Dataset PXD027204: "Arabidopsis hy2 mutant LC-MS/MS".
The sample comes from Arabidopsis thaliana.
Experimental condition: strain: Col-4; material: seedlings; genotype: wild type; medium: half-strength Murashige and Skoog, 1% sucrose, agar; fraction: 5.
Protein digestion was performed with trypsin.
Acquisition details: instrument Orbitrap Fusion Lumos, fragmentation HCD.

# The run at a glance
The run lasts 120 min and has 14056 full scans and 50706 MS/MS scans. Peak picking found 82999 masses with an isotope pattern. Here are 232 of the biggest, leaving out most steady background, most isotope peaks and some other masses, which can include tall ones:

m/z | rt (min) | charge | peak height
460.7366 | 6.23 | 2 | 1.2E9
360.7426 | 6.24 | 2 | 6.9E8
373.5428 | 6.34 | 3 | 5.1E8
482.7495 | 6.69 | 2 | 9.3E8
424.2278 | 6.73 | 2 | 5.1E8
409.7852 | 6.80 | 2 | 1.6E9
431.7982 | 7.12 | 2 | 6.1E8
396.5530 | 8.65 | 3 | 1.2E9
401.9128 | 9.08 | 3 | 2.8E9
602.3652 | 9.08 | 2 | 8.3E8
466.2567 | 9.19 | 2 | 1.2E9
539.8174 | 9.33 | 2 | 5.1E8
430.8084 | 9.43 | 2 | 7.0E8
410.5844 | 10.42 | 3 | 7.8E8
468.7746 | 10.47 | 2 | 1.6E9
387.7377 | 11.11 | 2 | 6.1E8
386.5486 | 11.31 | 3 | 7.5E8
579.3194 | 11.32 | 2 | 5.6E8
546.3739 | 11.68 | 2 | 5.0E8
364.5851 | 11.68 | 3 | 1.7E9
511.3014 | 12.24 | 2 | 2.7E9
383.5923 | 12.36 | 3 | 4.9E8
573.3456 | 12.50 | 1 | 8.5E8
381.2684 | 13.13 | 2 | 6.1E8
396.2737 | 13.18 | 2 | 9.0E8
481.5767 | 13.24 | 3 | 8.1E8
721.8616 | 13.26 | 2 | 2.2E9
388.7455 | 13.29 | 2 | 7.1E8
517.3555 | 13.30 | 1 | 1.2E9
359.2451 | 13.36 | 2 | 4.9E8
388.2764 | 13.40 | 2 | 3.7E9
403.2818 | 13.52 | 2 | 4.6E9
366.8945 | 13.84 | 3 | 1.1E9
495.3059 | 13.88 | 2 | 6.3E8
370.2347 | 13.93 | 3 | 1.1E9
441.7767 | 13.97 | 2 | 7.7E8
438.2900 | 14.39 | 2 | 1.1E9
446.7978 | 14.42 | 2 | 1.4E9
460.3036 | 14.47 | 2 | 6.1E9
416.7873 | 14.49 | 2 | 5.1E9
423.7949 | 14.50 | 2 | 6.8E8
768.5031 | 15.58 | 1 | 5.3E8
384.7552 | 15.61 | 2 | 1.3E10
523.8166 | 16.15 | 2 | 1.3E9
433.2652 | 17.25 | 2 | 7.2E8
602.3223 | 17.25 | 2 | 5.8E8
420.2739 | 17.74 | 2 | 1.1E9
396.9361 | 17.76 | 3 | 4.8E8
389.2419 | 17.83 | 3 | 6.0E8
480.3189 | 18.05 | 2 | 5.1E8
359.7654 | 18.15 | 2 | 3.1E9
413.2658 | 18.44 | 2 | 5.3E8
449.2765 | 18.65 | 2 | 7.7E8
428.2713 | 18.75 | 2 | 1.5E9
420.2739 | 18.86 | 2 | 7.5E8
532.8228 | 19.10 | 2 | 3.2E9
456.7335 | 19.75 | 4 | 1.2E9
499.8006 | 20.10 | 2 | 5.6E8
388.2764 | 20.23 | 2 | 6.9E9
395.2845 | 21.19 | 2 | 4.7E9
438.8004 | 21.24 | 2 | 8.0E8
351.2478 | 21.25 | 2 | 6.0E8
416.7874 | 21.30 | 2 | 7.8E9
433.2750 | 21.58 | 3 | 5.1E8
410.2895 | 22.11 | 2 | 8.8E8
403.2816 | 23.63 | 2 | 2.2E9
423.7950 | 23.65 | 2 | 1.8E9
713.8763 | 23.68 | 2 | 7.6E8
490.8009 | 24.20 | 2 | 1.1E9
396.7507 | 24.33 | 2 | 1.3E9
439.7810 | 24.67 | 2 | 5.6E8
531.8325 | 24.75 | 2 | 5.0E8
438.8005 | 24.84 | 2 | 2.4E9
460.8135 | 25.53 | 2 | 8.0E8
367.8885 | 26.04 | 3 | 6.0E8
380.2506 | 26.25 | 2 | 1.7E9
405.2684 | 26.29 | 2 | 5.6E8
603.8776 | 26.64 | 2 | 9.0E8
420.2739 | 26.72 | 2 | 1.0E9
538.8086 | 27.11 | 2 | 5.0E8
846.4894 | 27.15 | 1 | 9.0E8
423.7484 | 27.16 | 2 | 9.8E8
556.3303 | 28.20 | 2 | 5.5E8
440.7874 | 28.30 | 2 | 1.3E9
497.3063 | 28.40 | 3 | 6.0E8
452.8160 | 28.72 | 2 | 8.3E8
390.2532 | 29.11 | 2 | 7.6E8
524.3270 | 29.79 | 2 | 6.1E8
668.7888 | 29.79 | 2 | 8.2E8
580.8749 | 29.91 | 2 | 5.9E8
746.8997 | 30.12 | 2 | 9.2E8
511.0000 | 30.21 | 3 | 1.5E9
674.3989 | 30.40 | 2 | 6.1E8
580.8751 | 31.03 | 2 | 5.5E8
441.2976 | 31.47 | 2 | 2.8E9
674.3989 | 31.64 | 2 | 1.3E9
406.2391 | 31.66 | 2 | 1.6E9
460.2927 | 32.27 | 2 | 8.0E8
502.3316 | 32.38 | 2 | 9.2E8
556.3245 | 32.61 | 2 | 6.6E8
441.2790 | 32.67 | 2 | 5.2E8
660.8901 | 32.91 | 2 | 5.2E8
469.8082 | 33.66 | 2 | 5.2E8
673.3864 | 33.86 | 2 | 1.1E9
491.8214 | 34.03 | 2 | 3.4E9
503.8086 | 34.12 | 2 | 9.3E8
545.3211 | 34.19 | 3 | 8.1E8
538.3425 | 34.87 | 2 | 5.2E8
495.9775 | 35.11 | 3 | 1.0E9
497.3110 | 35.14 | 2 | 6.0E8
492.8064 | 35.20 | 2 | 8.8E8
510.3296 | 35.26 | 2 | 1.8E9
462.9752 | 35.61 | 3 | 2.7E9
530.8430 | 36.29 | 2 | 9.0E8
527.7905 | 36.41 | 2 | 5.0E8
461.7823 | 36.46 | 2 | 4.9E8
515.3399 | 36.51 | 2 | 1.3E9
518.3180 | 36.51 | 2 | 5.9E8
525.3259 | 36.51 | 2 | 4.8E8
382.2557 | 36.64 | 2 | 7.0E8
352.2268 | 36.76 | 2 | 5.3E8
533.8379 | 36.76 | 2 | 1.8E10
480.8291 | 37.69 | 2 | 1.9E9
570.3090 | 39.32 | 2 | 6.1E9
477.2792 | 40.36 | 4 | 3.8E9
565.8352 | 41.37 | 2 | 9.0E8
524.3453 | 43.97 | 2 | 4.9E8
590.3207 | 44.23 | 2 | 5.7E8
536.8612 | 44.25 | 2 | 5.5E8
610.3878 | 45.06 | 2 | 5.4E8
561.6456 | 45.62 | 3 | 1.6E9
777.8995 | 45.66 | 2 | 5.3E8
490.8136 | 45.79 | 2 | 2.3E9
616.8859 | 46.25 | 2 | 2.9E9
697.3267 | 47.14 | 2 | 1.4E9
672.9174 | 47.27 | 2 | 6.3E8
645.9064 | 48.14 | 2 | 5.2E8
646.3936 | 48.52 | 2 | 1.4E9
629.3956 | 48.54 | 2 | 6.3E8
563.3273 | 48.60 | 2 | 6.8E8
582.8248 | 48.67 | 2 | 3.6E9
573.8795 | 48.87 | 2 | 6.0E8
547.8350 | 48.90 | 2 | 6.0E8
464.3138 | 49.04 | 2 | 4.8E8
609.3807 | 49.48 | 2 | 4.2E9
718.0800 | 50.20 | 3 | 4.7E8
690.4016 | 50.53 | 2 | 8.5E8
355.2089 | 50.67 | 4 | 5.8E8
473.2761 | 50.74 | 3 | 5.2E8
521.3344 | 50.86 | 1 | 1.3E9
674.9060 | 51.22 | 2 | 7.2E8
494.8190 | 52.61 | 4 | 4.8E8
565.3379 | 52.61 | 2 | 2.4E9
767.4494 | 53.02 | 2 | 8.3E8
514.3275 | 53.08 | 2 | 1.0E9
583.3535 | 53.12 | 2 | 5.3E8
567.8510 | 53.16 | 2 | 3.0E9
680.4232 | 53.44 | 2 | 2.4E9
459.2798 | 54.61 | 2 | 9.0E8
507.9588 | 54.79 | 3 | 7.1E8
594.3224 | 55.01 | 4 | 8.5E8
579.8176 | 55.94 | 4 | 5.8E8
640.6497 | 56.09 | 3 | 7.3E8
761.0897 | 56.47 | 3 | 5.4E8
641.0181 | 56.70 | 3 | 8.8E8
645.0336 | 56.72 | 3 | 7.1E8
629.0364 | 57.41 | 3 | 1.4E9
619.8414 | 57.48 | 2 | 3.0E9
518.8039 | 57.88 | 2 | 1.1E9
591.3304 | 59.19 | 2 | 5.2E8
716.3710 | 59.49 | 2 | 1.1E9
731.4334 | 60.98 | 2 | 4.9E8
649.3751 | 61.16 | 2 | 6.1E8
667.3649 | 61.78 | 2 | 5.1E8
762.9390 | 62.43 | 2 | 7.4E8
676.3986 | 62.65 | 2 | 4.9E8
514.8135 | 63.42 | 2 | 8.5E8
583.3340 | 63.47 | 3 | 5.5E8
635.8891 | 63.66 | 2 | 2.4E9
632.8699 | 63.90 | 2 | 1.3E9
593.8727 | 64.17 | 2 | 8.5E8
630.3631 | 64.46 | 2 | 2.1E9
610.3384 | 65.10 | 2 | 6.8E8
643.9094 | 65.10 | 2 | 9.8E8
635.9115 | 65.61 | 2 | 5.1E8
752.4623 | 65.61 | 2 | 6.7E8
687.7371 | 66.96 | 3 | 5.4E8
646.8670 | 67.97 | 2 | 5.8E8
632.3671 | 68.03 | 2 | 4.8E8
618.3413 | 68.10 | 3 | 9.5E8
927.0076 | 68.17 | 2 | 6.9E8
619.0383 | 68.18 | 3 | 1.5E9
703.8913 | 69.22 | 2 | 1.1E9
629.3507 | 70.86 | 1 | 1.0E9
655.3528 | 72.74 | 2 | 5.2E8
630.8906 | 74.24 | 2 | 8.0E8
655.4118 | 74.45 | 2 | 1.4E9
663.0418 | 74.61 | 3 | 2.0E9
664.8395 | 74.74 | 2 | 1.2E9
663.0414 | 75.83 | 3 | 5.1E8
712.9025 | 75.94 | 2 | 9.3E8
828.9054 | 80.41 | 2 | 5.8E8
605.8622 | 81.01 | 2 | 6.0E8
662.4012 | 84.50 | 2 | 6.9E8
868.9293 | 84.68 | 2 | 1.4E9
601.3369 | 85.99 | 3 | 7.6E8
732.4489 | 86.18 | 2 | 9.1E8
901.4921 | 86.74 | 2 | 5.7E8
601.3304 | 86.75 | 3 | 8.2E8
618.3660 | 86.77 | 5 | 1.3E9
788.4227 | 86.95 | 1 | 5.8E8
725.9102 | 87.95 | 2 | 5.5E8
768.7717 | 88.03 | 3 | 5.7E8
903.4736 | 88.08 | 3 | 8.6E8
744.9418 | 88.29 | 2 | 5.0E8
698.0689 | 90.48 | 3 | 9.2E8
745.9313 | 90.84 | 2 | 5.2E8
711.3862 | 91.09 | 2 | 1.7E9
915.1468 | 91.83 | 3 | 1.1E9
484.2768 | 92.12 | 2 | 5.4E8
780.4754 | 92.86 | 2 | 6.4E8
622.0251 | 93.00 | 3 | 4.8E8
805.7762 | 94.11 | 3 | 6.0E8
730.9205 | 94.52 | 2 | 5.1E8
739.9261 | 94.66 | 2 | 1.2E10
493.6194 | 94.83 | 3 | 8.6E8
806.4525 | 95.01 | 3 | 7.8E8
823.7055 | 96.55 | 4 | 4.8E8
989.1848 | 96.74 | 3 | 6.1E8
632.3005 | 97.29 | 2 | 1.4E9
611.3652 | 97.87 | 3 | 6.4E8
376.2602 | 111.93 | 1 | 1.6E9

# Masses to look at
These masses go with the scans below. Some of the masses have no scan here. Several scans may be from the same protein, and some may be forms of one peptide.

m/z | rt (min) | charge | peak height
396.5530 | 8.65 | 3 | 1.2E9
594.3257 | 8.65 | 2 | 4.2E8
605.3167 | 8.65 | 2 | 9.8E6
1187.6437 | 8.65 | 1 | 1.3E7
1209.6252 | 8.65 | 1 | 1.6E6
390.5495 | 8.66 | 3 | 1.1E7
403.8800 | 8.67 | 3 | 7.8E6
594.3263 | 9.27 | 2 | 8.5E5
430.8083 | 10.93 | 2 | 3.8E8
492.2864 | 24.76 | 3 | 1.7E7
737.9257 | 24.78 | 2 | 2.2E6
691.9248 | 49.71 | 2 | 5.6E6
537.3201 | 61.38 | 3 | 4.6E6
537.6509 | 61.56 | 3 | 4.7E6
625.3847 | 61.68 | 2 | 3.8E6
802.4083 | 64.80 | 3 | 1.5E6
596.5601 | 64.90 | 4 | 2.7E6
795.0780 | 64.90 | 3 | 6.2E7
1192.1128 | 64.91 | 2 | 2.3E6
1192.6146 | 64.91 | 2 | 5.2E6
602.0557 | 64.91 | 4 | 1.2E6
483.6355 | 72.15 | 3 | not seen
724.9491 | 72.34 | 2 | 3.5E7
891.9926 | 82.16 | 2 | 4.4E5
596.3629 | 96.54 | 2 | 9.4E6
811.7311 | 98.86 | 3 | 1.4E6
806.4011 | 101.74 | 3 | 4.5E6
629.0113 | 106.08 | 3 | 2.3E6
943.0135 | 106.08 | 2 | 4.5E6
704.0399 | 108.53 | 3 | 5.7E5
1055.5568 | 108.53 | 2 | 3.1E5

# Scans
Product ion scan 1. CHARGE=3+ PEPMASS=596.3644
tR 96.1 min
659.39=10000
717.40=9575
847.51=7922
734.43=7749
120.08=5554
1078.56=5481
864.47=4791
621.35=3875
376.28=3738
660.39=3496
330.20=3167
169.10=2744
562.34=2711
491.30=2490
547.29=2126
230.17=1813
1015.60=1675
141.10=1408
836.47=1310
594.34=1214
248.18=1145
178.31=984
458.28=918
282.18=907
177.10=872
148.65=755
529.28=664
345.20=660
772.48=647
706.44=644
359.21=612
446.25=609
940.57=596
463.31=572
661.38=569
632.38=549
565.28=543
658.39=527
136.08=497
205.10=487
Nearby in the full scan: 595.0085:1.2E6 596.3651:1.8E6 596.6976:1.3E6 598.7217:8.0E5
Candidate: [TMT6plex]-DLYLLPALPADK[TMT6plex]
How sure: very strong, 99%
From: Alpha-L-fucosidase 2 (FUC95A, Q8L7W8)
Ion assignments: y1 (376.28); y2 (491.30); y3 (562.34); y4 (659.39); y4 2+ (330.20); y5 (772.48); y7 (940.57); b1 (345.20); b2 (458.28); b3 (621.35); b4 (734.43); b5 (847.51); b7 (1015.60); a4 (706.44); PA-CO internal (141.10); PA internal (169.10); LPA internal (282.18); imm(Y) (136.08); intact tag (230.17)

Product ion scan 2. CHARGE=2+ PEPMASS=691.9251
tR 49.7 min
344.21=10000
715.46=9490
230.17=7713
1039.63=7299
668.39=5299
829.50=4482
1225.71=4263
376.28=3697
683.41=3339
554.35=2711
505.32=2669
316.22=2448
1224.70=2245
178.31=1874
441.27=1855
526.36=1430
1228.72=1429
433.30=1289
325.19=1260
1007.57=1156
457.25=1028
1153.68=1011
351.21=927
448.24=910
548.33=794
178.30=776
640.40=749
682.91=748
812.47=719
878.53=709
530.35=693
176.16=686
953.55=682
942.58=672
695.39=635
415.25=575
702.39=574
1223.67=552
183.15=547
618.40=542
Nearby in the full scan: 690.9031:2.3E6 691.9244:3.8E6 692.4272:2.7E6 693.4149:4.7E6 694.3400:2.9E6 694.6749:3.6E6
Candidate: [TMT6plex]-NPINPIEK[TMT6plex]
How sure: very strong, 99%
From: Spermine synthase (SPMS, Q94BN2)
Ion assignments: y1 (376.28); y2 (505.32); y3 (618.40); y4 (715.46); y5 (829.50); y5 2+ (415.25); y6 (942.58); y7 (1039.63); b1 (344.21); b2 (441.27); b3 (554.35); b4 (668.39); b6 (878.53); b7 (1007.57); y5-NH3 (812.47); a1 (316.22); a3 (526.36); a4 (640.40); prec-H2O 2+ (682.91); prec-NH3 2+ (683.41); PIN internal (325.19); intact tag (230.17)

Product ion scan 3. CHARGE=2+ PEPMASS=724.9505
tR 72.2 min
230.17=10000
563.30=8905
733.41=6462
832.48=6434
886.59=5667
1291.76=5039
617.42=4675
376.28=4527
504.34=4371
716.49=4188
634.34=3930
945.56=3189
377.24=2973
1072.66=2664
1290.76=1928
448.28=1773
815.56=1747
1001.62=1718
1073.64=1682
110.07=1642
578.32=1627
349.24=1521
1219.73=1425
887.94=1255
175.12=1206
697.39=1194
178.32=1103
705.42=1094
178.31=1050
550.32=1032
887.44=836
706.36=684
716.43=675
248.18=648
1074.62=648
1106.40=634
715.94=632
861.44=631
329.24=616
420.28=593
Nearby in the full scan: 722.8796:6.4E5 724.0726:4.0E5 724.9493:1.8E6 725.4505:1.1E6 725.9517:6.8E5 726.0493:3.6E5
Candidate: [TMT6plex]-FADAVVIQK[TMT6plex]
How sure: very strong, 99%
From: Glycerophosphodiester phosphodiesterase GDPDL3 (GDPDL3, Q9SZ11)
Ion assignments: y1 (376.28); y2 (504.34); y3 (617.42); y4 (716.49); y5 (815.56); y6 (886.59); y7 (1001.62); y8 (1072.66); b1 (377.24); b2 (448.28); b3 (563.30); b4 (634.34); b5 (733.41); b6 (832.48); b7 (945.56); a1 (349.24); a2 (420.28); a5 (705.42); prec-H2O 2+ (715.94); prec-NH3 2+ (716.43); intact tag (230.17)

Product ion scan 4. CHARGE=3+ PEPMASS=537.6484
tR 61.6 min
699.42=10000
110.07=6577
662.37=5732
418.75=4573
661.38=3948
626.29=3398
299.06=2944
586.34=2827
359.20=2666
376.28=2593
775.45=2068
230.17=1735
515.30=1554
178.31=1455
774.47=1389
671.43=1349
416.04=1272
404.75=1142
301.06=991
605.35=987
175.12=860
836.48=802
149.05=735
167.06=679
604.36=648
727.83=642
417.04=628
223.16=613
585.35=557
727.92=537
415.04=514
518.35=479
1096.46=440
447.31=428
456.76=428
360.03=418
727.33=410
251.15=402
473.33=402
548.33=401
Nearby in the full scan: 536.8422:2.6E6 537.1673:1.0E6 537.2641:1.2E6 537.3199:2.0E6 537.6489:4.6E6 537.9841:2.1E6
Candidate: [TMT6plex]-IGDALHIGGGN[Deamidated]K[TMT6plex]
How sure: strong, 95%
From: Dehydrin HIRD11 (HIRD11, Q9SLJ2)
Ion assignments: y1 (376.28); y3 (548.33); y4 (605.35); y5 (662.37); y6 (775.45); y7 2+ (456.76); b3 (515.30); b4 (586.34); b5 (699.42); b6 (836.48); b6 2+ (418.75); a5 (671.43); LH-CO internal (223.16); LH internal (251.15); imm(H) (110.07); intact tag (230.17)

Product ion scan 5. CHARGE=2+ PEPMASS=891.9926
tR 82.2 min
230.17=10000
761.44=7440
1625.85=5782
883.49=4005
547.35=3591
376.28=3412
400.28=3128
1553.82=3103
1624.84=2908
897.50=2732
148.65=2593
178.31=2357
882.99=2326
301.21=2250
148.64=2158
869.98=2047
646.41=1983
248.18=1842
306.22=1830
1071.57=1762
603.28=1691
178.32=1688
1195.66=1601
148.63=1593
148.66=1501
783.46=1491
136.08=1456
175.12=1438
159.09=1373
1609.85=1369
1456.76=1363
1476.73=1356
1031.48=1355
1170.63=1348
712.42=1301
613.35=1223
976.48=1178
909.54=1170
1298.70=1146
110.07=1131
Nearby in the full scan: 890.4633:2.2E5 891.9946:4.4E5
Candidate: [TMT6plex]-PGTQVANLQGIWNR
How sure: very strong, 99%
From: Alpha-L-fucosidase 2 (FUC95A, Q8L7W8)
Ion assignments: y1 (175.12); y9 (1071.57); y10 (1170.63); y11 (1298.70); y13 (1456.76); b4 (613.35); b5 (712.42); b6 (783.46); b7 (897.50); b10 (1195.66); prec-H2O 2+ (882.99); prec-NH3 2+ (883.49); imm(W) (159.09); intact tag (230.17)

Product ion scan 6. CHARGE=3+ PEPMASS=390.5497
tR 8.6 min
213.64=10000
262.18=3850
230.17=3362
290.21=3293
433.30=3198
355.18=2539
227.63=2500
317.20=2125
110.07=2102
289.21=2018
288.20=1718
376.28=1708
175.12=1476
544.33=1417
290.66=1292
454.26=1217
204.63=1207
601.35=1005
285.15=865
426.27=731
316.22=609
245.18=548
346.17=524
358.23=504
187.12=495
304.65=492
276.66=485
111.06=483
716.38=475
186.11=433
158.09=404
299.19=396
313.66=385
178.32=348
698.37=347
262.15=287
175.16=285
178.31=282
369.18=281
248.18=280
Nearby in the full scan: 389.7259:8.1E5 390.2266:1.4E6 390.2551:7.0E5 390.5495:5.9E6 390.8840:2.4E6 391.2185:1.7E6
Candidate: [TMT6plex]-SHDGE[Dehydrated]GK[TMT6plex]
How sure: strong, 85%
From: Dehydrin HIRD11 (HIRD11, Q9SLJ2)
Ion assignments: y1 (376.28); y2 (433.30); y3 (544.33); y4 (601.35); y5 (716.38); b1 (317.20); b2 (454.26); b2 2+ (227.63); b3 2+ (285.15); b4 2+ (313.66); b5 2+ (369.18); y5-H2O (698.37); b4-H2O 2+ (304.65); a1 (289.21); a2 (426.27); imm(H) (110.07); intact tag (230.17)

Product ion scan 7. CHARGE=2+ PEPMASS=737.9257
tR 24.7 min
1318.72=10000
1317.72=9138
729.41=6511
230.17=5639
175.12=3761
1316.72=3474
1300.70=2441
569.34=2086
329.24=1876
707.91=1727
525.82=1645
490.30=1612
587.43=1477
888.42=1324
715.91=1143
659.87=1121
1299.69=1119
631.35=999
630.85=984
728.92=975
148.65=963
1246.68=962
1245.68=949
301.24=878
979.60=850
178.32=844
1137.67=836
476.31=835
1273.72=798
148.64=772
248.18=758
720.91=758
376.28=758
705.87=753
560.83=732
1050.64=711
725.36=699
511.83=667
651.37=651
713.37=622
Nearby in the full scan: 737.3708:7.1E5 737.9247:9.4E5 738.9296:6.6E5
Candidate: [TMT6plex]-K[TMT6plex]YTQASYR
How sure: very strong, 99%
From: Alpha-L-fucosidase 2 (FUC95A, Q8L7W8)
Ion assignments: y1 (175.12); y6 (725.36); y7 (888.42); b1 (587.43); b4 (979.60); b4 2+ (490.30); b5 (1050.64); b5 2+ (525.82); b6 (1137.67); b6 2+ (569.34); prec-H2O 2+ (728.92); prec-NH3 2+ (729.41); intact tag (230.17)

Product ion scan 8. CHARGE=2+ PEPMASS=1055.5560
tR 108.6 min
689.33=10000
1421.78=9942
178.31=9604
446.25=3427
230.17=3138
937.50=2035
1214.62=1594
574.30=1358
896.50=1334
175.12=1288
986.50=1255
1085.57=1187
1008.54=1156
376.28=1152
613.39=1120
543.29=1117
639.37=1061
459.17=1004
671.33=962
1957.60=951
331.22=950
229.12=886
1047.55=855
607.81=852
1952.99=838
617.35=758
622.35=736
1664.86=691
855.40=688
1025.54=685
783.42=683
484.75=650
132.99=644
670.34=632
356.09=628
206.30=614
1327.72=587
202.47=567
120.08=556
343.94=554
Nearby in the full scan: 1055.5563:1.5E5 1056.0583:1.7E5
Candidate: [TMT6plex]-TDQDPSLVELLFQYGR
How sure: very strong, 99%
From: Alpha-L-fucosidase 2 (FUC95A, Q8L7W8)
Ion assignments: y1 (175.12); y5 (670.34); y6 (783.42); y7 (896.50); y8 (1025.54); y12 (1421.78); y14 (1664.86); b1 (331.22); b2 (446.25); b3 (574.30); b4 (689.33); b7 (986.50); b8 (1085.57); b9 (1214.62); b6-H2O (855.40); VE internal (229.12); PSLVEL internal (639.37); imm(F) (120.08); intact tag (230.17)

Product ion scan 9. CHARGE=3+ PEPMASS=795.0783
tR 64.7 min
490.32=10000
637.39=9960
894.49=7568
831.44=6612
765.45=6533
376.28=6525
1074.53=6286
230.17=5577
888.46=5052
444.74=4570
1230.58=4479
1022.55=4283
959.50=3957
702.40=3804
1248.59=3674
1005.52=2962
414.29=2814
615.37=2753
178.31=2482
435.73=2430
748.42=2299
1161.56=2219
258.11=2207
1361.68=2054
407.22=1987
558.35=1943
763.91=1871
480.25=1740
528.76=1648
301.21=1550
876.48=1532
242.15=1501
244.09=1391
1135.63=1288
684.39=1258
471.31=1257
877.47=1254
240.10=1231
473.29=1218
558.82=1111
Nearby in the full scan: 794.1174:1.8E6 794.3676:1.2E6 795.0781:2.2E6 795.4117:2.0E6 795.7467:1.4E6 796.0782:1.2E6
Candidate: [TMT6plex]-AIGSGSEGADSSLQEQFNK[TMT6plex]
How sure: very strong, 99%
From: Proteasome subunit alpha type-5-A (PAE1, O81149) (or a close relative)
Ion assignments: y1 (376.28); y2 (490.32); y3 (637.39); y4 (765.45); y5 (894.49); y6 (1022.55); y7 (1135.63); b1 (301.21); b2 (414.29); b3 (471.31); b4 (558.35); b5 (615.37); b6 (702.40); b7 (831.44); b8 (888.46); b9 (959.50); b10 (1074.53); b11 (1161.56); b12 (1248.59); b13 (1361.68); y2-NH3 (473.29); y4-NH3 (748.42); y5-H2O (876.48); y6-NH3 (1005.52); b6-H2O (684.39); b12-H2O (1230.58); QE-H2O internal (240.10); LQ internal (242.15); GAD internal (244.09); QE internal (258.11); intact tag (230.17)

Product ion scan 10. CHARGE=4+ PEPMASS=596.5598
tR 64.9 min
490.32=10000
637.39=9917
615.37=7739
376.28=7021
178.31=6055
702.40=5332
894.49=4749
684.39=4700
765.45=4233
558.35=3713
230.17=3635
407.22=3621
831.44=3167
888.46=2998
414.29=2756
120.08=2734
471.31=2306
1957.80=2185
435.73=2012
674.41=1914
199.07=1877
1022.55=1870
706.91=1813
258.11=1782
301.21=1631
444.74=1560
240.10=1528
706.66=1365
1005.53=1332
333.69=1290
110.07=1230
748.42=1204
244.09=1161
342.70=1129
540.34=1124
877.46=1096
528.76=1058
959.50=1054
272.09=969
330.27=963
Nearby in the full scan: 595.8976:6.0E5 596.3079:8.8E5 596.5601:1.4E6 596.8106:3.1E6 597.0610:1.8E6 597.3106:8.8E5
Same neutral mass as scan 9, at another charge and at about the same time. The peaks in common include that scan's b8, b9, y1, y2, y3, y4, y5 and y6.
Candidate: [TMT6plex]-AIGSGSEGADSSLQEQFNK[TMT6plex]
How sure: very strong, 99%
From: Proteasome subunit alpha type-5-A (PAE1, O81149) (or a close relative)
Ion assignments: y1 (376.28); y2 (490.32); y3 (637.39); y4 (765.45); y5 (894.49); y6 (1022.55); b1 (301.21); b2 (414.29); b3 (471.31); b4 (558.35); b5 (615.37); b6 (702.40); b7 (831.44); b8 (888.46); b9 (959.50); y4-NH3 (748.42); y5-NH3 (877.46); y6-NH3 (1005.53); b4-H2O (540.34); b6-H2O (684.39); a6 (674.41); QE-H2O internal (240.10); GAD internal (244.09); QE internal (258.11); imm(F) (120.08); intact tag (230.17)

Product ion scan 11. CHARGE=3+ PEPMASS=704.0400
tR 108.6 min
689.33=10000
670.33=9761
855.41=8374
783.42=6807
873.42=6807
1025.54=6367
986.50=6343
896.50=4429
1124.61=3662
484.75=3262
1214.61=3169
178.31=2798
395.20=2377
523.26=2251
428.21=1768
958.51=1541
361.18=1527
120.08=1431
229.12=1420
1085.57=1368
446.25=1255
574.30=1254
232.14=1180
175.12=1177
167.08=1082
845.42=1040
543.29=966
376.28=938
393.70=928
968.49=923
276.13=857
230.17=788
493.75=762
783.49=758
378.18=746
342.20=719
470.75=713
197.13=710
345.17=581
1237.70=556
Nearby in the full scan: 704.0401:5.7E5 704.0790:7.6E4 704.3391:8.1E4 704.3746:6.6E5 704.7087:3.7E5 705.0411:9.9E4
Same neutral mass as scan 8, in a different charge state and at about the same time. The peaks in common include scan 8's b7, b8, b9, y1, y5, y6, y7 and y8.
Candidate: [TMT6plex]-TDQDPSLVELLFQYGR
How sure: very strong, 99%
From: Alpha-L-fucosidase 2 (FUC95A, Q8L7W8)
Ion assignments: y1 (175.12); y2 (232.14); y3 (395.20); y4 (523.26); y5 (670.33); y6 (783.42); y7 (896.50); y8 (1025.54); y9 (1124.61); y10 (1237.70); b2 (446.25); b3 (574.30); b4 (689.33); b6 (873.42); b7 (986.50); b8 (1085.57); b9 (1214.61); y3-NH3 (378.18); b6-H2O (855.41); b7-H2O (968.49); a6 (845.42); a7 (958.51); VE internal (229.12); FQ internal (276.13); LVE internal (342.20); imm(F) (120.08); intact tag (230.17)

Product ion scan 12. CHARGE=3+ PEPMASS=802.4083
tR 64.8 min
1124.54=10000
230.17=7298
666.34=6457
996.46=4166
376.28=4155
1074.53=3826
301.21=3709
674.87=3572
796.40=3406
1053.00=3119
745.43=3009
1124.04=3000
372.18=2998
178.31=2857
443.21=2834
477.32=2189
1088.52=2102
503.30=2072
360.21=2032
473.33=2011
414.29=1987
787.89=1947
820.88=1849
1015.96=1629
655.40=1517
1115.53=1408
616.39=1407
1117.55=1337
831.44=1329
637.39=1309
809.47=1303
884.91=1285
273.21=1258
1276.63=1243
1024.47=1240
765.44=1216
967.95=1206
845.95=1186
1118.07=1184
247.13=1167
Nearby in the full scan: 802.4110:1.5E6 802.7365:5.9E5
Candidate: no reliable match

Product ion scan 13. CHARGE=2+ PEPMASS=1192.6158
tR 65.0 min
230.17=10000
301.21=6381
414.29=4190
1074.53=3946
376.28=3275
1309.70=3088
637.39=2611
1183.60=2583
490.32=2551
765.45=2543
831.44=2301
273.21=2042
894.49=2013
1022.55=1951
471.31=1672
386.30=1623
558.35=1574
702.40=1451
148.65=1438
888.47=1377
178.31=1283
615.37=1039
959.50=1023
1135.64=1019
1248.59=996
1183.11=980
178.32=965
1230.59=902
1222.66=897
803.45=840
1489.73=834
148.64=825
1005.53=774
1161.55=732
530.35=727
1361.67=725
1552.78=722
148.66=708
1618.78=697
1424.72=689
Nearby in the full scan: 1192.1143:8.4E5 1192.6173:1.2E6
Candidate: [TMT6plex]-AIGSGSEGADSSLQEQFNK[TMT6plex] isolated at M+1
How sure: very strong, 99%
From: Proteasome subunit alpha type-5-A (PAE1, O81149) (or a close relative)
Ion assignments: y1 (376.28); y2 (490.32); y3 (637.39); y4 (765.45); y5 (894.49); y6 (1022.55); y7 (1135.64); y8 (1222.66); y9 (1309.70); y10 (1424.72); y12 (1552.78); b1 (301.21); b2 (414.29); b3 (471.31); b4 (558.35); b5 (615.37); b6 (702.40); b7 (831.44); b8 (888.47); b9 (959.50); b10 (1074.53); b11 (1161.55); b12 (1248.59); b13 (1361.67); b14 (1489.73); b15 (1618.78); y6-NH3 (1005.53); b12-H2O (1230.59); a1 (273.21); a2 (386.30); a4 (530.35); a7 (803.45); prec-H2O 2+ (1183.11); prec-NH3 2+ (1183.60); intact tag (230.17)

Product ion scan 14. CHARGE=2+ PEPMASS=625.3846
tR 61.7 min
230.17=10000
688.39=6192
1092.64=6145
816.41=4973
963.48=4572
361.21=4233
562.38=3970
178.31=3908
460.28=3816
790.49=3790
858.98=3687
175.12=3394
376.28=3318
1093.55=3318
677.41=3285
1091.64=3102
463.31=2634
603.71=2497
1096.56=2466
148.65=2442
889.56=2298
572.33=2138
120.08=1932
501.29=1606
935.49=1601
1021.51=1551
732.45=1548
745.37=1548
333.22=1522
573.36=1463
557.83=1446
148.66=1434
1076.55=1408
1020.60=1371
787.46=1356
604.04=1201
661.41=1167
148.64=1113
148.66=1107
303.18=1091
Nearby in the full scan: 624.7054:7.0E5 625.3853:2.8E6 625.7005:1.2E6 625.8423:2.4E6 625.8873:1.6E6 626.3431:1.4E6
Candidate: [TMT6plex]-MVIDVSK[TMT6plex]
How sure: very strong, 99%
From: Spermine synthase (SPMS, Q94BN2)
Ion assignments: y1 (376.28); y2 (463.31); y3 (562.38); y4 (677.41); y5 (790.49); y6 (889.56); b1 (361.21); b2 (460.28); b3 (573.36); b4 (688.39); b5 (787.46); a1 (333.22); intact tag (230.17)

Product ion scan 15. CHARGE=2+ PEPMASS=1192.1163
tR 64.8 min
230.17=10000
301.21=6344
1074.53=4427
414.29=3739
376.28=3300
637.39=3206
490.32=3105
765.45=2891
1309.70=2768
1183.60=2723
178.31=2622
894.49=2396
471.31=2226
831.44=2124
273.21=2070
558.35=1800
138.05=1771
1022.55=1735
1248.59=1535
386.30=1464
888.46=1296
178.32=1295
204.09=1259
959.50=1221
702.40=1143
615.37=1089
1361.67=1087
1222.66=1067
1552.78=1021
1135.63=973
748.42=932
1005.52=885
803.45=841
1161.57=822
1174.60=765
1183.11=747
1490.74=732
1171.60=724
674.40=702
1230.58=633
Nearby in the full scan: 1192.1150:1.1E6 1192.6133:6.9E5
The same neutral mass as scan 9, at another charge and at about the same time. Shared peaks include scan 9's b13, y1, y2, y3, y4, y5, y6 and y7.
Candidate: [TMT6plex]-AIGSGSEGADSSLQEQFNK[TMT6plex]
How sure: very strong, 99%
From: Proteasome subunit alpha type-5-A (PAE1, O81149) (or a close relative)
Ion assignments: y1 (376.28); y2 (490.32); y3 (637.39); y4 (765.45); y5 (894.49); y6 (1022.55); y7 (1135.63); y8 (1222.66); y9 (1309.70); y12 (1552.78); b1 (301.21); b2 (414.29); b3 (471.31); b4 (558.35); b5 (615.37); b6 (702.40); b7 (831.44); b8 (888.46); b9 (959.50); b10 (1074.53); b11 (1161.57); b12 (1248.59); b13 (1361.67); y4-NH3 (748.42); y6-NH3 (1005.52); b12-H2O (1230.58); a1 (273.21); a2 (386.30); a6 (674.40); a7 (803.45); prec-H2O 2+ (1183.11); prec-NH3 2+ (1183.60); intact tag (230.17)

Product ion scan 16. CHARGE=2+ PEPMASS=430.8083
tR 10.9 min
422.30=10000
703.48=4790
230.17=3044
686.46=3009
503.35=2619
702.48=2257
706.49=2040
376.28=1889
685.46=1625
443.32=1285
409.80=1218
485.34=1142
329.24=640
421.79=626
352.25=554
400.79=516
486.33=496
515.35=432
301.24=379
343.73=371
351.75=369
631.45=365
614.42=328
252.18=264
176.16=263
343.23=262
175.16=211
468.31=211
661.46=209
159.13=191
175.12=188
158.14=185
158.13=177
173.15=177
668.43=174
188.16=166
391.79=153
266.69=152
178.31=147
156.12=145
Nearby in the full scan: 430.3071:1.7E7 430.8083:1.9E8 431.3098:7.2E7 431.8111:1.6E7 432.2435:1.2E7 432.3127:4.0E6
Candidate: unknown

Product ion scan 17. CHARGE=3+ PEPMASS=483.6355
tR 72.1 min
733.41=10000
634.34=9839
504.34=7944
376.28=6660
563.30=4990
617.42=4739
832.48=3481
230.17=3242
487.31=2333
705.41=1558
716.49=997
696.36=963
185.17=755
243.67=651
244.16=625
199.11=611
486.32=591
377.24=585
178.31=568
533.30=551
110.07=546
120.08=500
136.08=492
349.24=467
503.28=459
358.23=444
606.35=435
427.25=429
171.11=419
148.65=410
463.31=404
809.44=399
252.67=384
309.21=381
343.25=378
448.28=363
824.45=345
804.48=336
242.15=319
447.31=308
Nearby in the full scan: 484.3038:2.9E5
Same neutral mass as scan 3, in a different charge state and at about the same time. Recurring here: that scan's b3, b4, b5, b6, y1, y2, y3 and y4.
Candidate: [TMT6plex]-FADAVVIQK[TMT6plex]
How sure: very strong, 99%
From: Glycerophosphodiester phosphodiesterase GDPDL3 (GDPDL3, Q9SZ11)
Ion assignments: y1 (376.28); y2 (504.34); y2 2+ (252.67); y3 (617.42); y3 2+ (309.21); y4 (716.49); b1 (377.24); b2 (448.28); b3 (563.30); b4 (634.34); b5 (733.41); b6 (832.48); y2-H2O (486.32); y2-NH3 (487.31); y2-NH3 2+ (244.16); a1 (349.24); a4 (606.35); a5 (705.41); a6 (804.48); AV internal (171.11); IQ internal (242.15); imm(F) (120.08); intact tag (230.17)

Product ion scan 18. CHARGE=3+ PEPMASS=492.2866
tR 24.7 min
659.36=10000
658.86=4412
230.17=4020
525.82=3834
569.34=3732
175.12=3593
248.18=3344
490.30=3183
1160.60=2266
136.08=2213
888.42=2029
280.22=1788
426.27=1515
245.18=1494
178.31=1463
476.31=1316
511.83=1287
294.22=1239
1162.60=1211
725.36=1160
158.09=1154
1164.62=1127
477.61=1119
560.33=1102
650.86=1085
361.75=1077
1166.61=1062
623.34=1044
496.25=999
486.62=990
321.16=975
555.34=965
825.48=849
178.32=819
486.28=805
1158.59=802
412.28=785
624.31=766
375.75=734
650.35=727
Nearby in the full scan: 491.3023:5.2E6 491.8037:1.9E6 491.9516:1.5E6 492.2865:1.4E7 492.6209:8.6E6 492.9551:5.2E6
The same neutral mass as scan 7, at another charge and at about the same time. The peaks in common include that scan's b4 2+, b5 2+, b6 2+, y1, y6 and y7.
Candidate: [TMT6plex]-K[TMT6plex]YTQASYR
How sure: very strong, 99%
From: Alpha-L-fucosidase 2 (FUC95A, Q8L7W8)
Ion assignments: y1 (175.12); y4 (496.25); y5 (624.31); y6 (725.36); y7 (888.42); b1 2+ (294.22); b2 2+ (375.75); b3 2+ (426.27); b4 2+ (490.30); b5 2+ (525.82); b6 2+ (569.34); y1-NH3 (158.09); y2-NH3 (321.16); b6-H2O 2+ (560.33); prec-H2O 3+ (486.28); prec-NH3 3+ (486.62); imm(Y) (136.08); intact tag (230.17)

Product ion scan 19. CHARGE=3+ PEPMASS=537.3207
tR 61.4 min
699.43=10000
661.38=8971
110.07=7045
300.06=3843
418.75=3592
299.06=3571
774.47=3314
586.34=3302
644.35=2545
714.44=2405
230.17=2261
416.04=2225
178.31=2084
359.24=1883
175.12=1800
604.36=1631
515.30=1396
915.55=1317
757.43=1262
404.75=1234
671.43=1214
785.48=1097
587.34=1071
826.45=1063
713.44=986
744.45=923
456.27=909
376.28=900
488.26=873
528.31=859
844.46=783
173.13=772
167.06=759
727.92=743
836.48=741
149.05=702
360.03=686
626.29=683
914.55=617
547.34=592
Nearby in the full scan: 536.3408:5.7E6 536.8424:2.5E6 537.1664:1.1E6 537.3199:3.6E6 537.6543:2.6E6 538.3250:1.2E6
Against scan 4, this peptide measures about 0.98 Da lighter. Recurring here: that scan's b3, b4, b5, b6, b6 2+ and y1. Shifted by that mass, divided by the ion's charge: scan 4's y3 to 547.34, y4 to 604.36, y5 to 661.38, y6 to 774.47, y7 2+ to 456.27.
Candidate: [TMT6plex]-IGDALHIGGGNK[TMT6plex]
How sure: very strong, 99%
From: Dehydrin HIRD11 (HIRD11, Q9SLJ2)
Ion assignments: y1 (376.28); y3 (547.34); y4 (604.36); y5 (661.38); y6 (774.47); y7 2+ (456.27); b3 (515.30); b4 (586.34); b5 (699.43); b6 (836.48); b6 2+ (418.75); y4-NH3 (587.34); a5 (671.43); imm(H) (110.07); intact tag (230.17)

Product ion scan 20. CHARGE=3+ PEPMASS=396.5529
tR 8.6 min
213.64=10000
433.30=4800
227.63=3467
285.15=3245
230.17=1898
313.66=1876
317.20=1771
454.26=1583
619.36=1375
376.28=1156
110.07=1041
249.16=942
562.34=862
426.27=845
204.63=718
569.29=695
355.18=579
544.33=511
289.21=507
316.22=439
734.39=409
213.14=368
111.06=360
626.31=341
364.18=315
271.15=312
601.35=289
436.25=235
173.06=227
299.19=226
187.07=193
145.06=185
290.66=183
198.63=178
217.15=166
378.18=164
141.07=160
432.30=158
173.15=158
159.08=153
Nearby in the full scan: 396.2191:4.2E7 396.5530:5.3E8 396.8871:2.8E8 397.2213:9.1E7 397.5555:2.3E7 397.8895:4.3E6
Against scan 6, this peptide measures about 18.01 Da heavier. Recurring here: that scan's b1, b2, b2 2+, b3 2+, b4 2+, y1 and y2. Moved by the same mass, divided by the ion's charge: that scan's b5 2+ to 378.18, y3 to 562.34, y4 to 619.36, y5 to 734.39.
Candidate: [TMT6plex]-SHDGEGK[TMT6plex]
How sure: very strong, 99%
From: Dehydrin HIRD11 (HIRD11, Q9SLJ2)
Ion assignments: y1 (376.28); y2 (433.30); y2 2+ (217.15); y3 (562.34); y4 (619.36); y5 (734.39); b1 (317.20); b2 (454.26); b2 2+ (227.63); b3 (569.29); b3 2+ (285.15); b4 (626.31); b4 2+ (313.66); b5 2+ (378.18); y3-H2O (544.33); y4-H2O (601.35); b2-H2O (436.25); a1 (289.21); a2 (426.27); DG-CO internal (145.06); GE-CO internal (159.08); DG internal (173.06); GE internal (187.07); imm(H) (110.07); intact tag (230.17)

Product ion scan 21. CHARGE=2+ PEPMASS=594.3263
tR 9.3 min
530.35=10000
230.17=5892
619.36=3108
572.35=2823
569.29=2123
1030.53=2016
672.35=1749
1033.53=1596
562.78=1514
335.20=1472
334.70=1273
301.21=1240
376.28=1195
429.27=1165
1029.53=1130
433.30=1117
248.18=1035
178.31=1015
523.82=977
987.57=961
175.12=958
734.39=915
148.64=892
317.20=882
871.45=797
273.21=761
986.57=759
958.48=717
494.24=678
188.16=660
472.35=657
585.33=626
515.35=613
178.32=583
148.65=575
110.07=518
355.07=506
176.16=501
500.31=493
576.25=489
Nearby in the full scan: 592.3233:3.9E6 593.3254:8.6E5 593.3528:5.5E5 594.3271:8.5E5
The same neutral mass as scan 20, at another charge. The peaks in common include that scan's b1, b3, y1, y2, y4 and y5.
Candidate: [TMT6plex]-SHDGEGK[TMT6plex]
How sure: very strong, 99%
From: Dehydrin HIRD11 (HIRD11, Q9SLJ2)
Ion assignments: y1 (376.28); y2 (433.30); y4 (619.36); y5 (734.39); y6 (871.45); b1 (317.20); b3 (569.29); prec-H2O 2+ (585.33); imm(H) (110.07); intact tag (230.17)

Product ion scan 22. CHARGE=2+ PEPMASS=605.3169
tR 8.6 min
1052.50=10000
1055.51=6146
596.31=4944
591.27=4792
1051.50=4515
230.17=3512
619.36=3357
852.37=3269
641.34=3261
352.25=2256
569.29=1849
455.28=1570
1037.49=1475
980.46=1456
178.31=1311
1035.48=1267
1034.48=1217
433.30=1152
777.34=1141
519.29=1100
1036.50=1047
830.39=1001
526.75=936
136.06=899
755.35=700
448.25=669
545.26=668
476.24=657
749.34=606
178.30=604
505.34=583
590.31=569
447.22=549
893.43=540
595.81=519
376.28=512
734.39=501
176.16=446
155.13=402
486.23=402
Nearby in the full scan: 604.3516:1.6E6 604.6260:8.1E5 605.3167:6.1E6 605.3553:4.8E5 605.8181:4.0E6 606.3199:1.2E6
Candidate: unassigned

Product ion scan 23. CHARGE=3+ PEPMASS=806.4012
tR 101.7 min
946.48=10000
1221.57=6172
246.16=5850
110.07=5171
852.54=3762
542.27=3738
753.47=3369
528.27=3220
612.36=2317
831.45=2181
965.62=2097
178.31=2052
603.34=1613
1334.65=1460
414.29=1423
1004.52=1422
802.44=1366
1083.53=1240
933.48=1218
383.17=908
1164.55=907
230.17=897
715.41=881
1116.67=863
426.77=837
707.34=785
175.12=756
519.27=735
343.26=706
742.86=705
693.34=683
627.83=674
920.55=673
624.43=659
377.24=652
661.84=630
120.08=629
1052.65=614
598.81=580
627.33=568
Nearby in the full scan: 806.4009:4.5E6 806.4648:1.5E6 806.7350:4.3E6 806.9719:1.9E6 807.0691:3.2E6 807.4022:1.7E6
Candidate: [TMT6plex]-IMEIDDHIGC[Carbamidomethyl]AMSGLIADAR
How sure: very strong, 99%
From: Proteasome subunit alpha type-5-A (PAE1, O81149) (or a close relative)
Ion assignments: y1 (175.12); y2 (246.16); y7 (715.41); y8 (802.44); y9 (933.48); y10 (1004.52); y11 (1164.55); y12 (1221.57); y13 (1334.65); b1 (343.26); b3 (603.34); b5 (831.45); b6 (946.48); b7 (1083.53); b7 2+ (542.27); b8 2+ (598.81); b9 2+ (627.33); b10 2+ (707.34); b11 2+ (742.86); y5-NH3 (528.27); imm(H) (110.07); intact tag (230.17); b9 2+ M+1 (627.83)

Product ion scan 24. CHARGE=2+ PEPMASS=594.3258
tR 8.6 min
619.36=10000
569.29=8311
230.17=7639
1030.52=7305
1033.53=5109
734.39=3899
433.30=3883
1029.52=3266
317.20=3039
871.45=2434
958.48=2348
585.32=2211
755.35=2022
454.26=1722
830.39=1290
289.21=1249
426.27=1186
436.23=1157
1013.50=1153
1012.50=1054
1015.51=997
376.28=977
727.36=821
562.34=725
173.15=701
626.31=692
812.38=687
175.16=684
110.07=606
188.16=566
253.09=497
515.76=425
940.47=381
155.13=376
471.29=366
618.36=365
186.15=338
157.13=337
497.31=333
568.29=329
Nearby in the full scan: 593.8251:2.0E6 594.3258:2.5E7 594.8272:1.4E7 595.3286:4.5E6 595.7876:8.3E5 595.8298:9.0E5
The same neutral mass as scan 20, at another charge and at about the same time. Shared peaks include scan 20's b2, b3, b4, y1, y2, y3, y4 and y5.
Candidate: [TMT6plex]-SHDGEGK[TMT6plex]
How sure: very strong, 99%
From: Dehydrin HIRD11 (HIRD11, Q9SLJ2)
Ion assignments: y1 (376.28); y2 (433.30); y3 (562.34); y4 (619.36); y5 (734.39); y6 (871.45); y6 2+ (436.23); b1 (317.20); b2 (454.26); b3 (569.29); b4 (626.31); b5 (755.35); b6 (812.38); a1 (289.21); a2 (426.27); a5 (727.36); prec-H2O 2+ (585.32); HD internal (253.09); imm(H) (110.07); intact tag (230.17)

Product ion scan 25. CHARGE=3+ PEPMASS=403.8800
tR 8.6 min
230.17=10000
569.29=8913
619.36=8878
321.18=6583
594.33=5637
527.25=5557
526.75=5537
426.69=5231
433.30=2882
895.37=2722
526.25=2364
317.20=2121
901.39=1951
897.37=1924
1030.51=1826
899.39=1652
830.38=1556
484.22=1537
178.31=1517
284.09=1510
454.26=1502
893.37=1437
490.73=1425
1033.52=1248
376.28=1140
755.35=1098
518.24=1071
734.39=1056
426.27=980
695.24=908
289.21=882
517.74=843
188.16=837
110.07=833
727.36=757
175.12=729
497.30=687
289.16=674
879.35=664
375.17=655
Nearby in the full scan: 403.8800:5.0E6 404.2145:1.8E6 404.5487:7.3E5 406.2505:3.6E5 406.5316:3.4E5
Against scan 21, the neutral mass is about 21.98 Da heavier. Shared peaks include scan 21's b1, b3, y1 and y2.
Candidate: [TMT6plex]-SHDGEGK[TMT6plex] plus a sodium ion in place of a proton (+21.982 Da), site not determined
How sure: strong, 90%
From: Dehydrin HIRD11 (HIRD11, Q9SLJ2)
Ion assignments: y1 (376.28); y2 (433.30); y4 2+ (321.18); b1 (317.20); b2 (454.26); b3 (569.29); a1 (289.21); a2 (426.27); imm(H) (110.07); intact tag (230.17)

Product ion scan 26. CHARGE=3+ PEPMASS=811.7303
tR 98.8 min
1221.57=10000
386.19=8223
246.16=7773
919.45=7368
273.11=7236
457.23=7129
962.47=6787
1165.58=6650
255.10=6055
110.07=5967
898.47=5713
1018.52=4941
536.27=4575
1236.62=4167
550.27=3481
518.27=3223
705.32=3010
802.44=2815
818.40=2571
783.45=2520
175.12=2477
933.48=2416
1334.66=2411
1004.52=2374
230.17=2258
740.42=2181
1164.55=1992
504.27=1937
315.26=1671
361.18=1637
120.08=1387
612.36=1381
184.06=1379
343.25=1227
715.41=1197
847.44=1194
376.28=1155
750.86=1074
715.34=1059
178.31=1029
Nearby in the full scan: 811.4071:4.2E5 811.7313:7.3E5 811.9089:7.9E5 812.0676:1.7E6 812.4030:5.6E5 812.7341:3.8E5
Relative to scan 23, the neutral mass is about 15.99 Da heavier. The peaks in common include scan 23's y2, y7, y8, y9, y10, y11, y12 and y13. Moved by the same mass, divided by the ion's charge: that scan's b5 to 847.44, b6 to 962.47, b7 2+ to 550.27, b10 2+ to 715.34, b11 2+ to 750.86.
Candidate: [TMT6plex]-IM[Oxidation]EIDDHIGC[Carbamidomethyl]AMSGLIADAR
How sure: very strong, 99%
From: Proteasome subunit alpha type-5-A (PAE1, O81149) (or a close relative)
Ion assignments: y1 (175.12); y2 (246.16); y3 (361.18); y7 (715.41); y8 (802.44); y9 (933.48); y10 (1004.52); y11 (1164.55); y12 (1221.57); y13 (1334.66); b1 (343.25); b5 (847.44); b6 (962.47); b7 2+ (550.27); b10 2+ (715.34); b11 2+ (750.86); b5-CH4SO (783.45); b6-CH4SO (898.47); a1 (315.26); imm(H) (110.07); intact tag (230.17)

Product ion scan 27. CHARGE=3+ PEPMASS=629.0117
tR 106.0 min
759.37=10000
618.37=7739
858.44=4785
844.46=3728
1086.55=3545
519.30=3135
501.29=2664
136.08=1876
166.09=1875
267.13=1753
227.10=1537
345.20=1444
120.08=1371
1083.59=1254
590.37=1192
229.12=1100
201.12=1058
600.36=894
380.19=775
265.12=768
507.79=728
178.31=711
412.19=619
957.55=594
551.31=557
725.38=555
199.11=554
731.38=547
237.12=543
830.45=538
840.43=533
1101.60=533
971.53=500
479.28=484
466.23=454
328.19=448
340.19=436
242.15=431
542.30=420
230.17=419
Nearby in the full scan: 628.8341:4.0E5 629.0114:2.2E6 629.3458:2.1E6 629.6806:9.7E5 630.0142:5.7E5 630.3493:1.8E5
Candidate: [TMT6plex]-STTVPELGSLGAIYTF
How sure: strong, 90%
From: Glycerophosphodiester phosphodiesterase GDPDL3 (GDPDL3, Q9SZ11)
Ion assignments: y1 (166.09); y2 (267.13); b3 (519.30); b4 (618.37); b6 (844.46); b7 (957.55); b9 (1101.60); y3-H2O (412.19); b3-H2O (501.29); b4-H2O (600.36); b9-H2O (1083.59); a4 (590.37); PE-CO internal (199.11); TV internal (201.12); PE internal (227.10); YT-CO internal (237.12); LGA internal (242.15); YT internal (265.12); PEL internal (340.19); imm(F) (120.08); imm(Y) (136.08); intact tag (230.17)

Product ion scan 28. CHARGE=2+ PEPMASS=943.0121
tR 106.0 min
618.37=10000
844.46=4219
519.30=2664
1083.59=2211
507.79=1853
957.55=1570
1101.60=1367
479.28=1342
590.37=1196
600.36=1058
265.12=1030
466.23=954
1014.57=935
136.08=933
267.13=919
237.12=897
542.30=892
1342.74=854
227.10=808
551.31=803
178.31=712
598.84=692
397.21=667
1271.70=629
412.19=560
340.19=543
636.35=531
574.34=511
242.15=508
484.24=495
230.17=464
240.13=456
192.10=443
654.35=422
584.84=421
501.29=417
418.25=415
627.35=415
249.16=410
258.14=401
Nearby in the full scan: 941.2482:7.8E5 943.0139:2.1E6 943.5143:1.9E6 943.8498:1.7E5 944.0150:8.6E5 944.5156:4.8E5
The same neutral mass as scan 27, at another charge and at about the same time. Recurring here: scan 27's b3, b4, b6, b7, b9 and y2.
Candidate: [TMT6plex]-STTVPELGSLGAIYTF
How sure: very strong, 99%
From: Glycerophosphodiester phosphodiesterase GDPDL3 (GDPDL3, Q9SZ11)
Ion assignments: y2 (267.13); b2 (418.25); b3 (519.30); b4 (618.37); b6 (844.46); b7 (957.55); b8 (1014.57); b9 (1101.60); b11 (1271.70); b12 (1342.74); y3-H2O (412.19); b3-H2O (501.29); b4-H2O (600.36); b9-H2O (1083.59); a4 (590.37); PE internal (227.10); YT-CO internal (237.12); LGS-H2O internal (240.13); LGA internal (242.15); LGS internal (258.14); YT internal (265.12); PEL internal (340.19); PELG internal (397.21); PELGS internal (484.24); imm(Y) (136.08); intact tag (230.17)

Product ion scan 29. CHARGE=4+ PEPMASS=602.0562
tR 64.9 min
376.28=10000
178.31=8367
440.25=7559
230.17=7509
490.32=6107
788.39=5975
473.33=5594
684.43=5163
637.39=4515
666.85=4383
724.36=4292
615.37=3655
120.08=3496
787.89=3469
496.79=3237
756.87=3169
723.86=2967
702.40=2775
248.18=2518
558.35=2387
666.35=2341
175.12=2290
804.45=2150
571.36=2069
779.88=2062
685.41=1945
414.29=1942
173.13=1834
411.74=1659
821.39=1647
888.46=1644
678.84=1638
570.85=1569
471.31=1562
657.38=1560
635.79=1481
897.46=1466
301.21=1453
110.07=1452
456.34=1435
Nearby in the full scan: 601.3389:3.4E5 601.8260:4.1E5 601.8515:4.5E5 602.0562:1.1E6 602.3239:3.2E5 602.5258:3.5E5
Compared with scan 15, the neutral mass is about 21.98 Da heavier. The peaks in common include scan 15's b3, b4, b5, b6, b8, y1, y2 and y3.
Candidate: [TMT6plex]-AIGSGSEGADSSLQEQFNK[TMT6plex] + a sodium ion in place of a proton (+21.982 Da) (site open)
How sure: strong, 90%
From: Proteasome subunit alpha type-5-A (PAE1, O81149) (or a close relative)
Ion assignments: y1 (376.28); y2 (490.32); y3 (637.39); y10 2+ (723.86); y12 2+ (787.89); b1 (301.21); b2 (414.29); b3 (471.31); b4 (558.35); b5 (615.37); b6 (702.40); b8 (888.46); imm(F) (120.08); intact tag (230.17); y10 2+ M+1 (724.36); y12 2+ M+1 (788.39)

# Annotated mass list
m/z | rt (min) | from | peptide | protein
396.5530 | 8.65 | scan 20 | [TMT6plex]-SHDGEGK[TMT6plex] | HIRD11
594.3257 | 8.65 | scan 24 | [TMT6plex]-SHDGEGK[TMT6plex] | HIRD11
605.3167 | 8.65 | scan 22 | unlabelled | -
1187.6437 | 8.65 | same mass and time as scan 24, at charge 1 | [TMT6plex]-SHDGEGK[TMT6plex] | HIRD11
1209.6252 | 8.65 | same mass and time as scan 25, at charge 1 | [TMT6plex]-SHDGEGK[TMT6plex] and a sodium ion in place of a proton (+21.982 Da), position not fixed by the fragments | HIRD11
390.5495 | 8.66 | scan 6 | [TMT6plex]-SHDGE[Dehydrated]GK[TMT6plex] | HIRD11
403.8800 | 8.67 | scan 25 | [TMT6plex]-SHDGEGK[TMT6plex] plus a sodium ion in place of a proton (+21.982 Da), site not determined | HIRD11
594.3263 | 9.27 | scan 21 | [TMT6plex]-SHDGEGK[TMT6plex] | HIRD11
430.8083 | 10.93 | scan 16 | unlabelled | -
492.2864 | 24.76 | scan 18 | [TMT6plex]-K[TMT6plex]YTQASYR | FUC95A
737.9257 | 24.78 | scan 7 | [TMT6plex]-K[TMT6plex]YTQASYR | FUC95A
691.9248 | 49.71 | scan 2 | [TMT6plex]-NPINPIEK[TMT6plex] | SPMS
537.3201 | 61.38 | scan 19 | [TMT6plex]-IGDALHIGGGNK[TMT6plex] | HIRD11
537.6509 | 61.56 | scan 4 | [TMT6plex]-IGDALHIGGGN[Deamidated]K[TMT6plex] | HIRD11
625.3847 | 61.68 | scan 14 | [TMT6plex]-MVIDVSK[TMT6plex] | SPMS
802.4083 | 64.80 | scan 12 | unlabelled | -
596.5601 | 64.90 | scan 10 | [TMT6plex]-AIGSGSEGADSSLQEQFNK[TMT6plex] | PAE1 (or a close relative)
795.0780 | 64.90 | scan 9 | [TMT6plex]-AIGSGSEGADSSLQEQFNK[TMT6plex] | PAE1 (or a close relative)
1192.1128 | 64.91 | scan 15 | [TMT6plex]-AIGSGSEGADSSLQEQFNK[TMT6plex] | PAE1 (or a close relative)
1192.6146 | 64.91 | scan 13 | [TMT6plex]-AIGSGSEGADSSLQEQFNK[TMT6plex] isolated at M+1 | PAE1 (or a close relative)
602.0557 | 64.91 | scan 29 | [TMT6plex]-AIGSGSEGADSSLQEQFNK[TMT6plex] with a sodium ion in place of a proton (+21.982 Da); the site is not settled | PAE1 (or a close relative)
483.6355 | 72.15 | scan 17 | [TMT6plex]-FADAVVIQK[TMT6plex] | GDPDL3
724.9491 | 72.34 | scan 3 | [TMT6plex]-FADAVVIQK[TMT6plex] | GDPDL3
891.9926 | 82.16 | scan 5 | [TMT6plex]-PGTQVANLQGIWNR | FUC95A
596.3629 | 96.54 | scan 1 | [TMT6plex]-DLYLLPALPADK[TMT6plex] | FUC95A
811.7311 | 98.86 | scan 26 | [TMT6plex]-IM[Oxidation]EIDDHIGC[Carbamidomethyl]AMSGLIADAR | PAE1 (or a close relative)
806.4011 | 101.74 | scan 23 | [TMT6plex]-IMEIDDHIGC[Carbamidomethyl]AMSGLIADAR | PAE1 (or a close relative)
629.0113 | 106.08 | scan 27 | [TMT6plex]-STTVPELGSLGAIYTF | GDPDL3
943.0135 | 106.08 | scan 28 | [TMT6plex]-STTVPELGSLGAIYTF | GDPDL3
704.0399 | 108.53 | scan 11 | [TMT6plex]-TDQDPSLVELLFQYGR | FUC95A
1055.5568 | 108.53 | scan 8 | [TMT6plex]-TDQDPSLVELLFQYGR | FUC95A

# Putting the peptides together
- Scans 1, 5, 7, 8, 11 and 18: 4 peptides of Alpha-L-fucosidase 2 (FUC95A, Q8L7W8). These scans cover residues 157-164, 383-398, 407-420 and 760-771 of its 843 residues.
- Scans 2 and 14: 2 peptides of Spermine synthase (SPMS, Q94BN2). These scans cover residues 178-184 and 313-320 of its 359 residues.
- Scans 3, 17, 27 and 28: 2 peptides of Glycerophosphodiester phosphodiesterase GDPDL3 (GDPDL3, Q9SZ11). These scans cover residues 426-441 and 577-585 of its 759 residues.
- Scans 4, 6, 19, 20, 21, 24 and 25: 2 peptides of Dehydrin HIRD11 (HIRD11, Q9SLJ2). These scans cover residues 8-19 and 60-66 of its 98 residues.
- Scans 9, 10, 13, 15, 23, 26 and 29: 2 peptides of Proteasome subunit alpha type-5-A (PAE1, O81149). These scans cover residues 67-86 and 167-185 of its 237 residues. Each could also come from a close relative.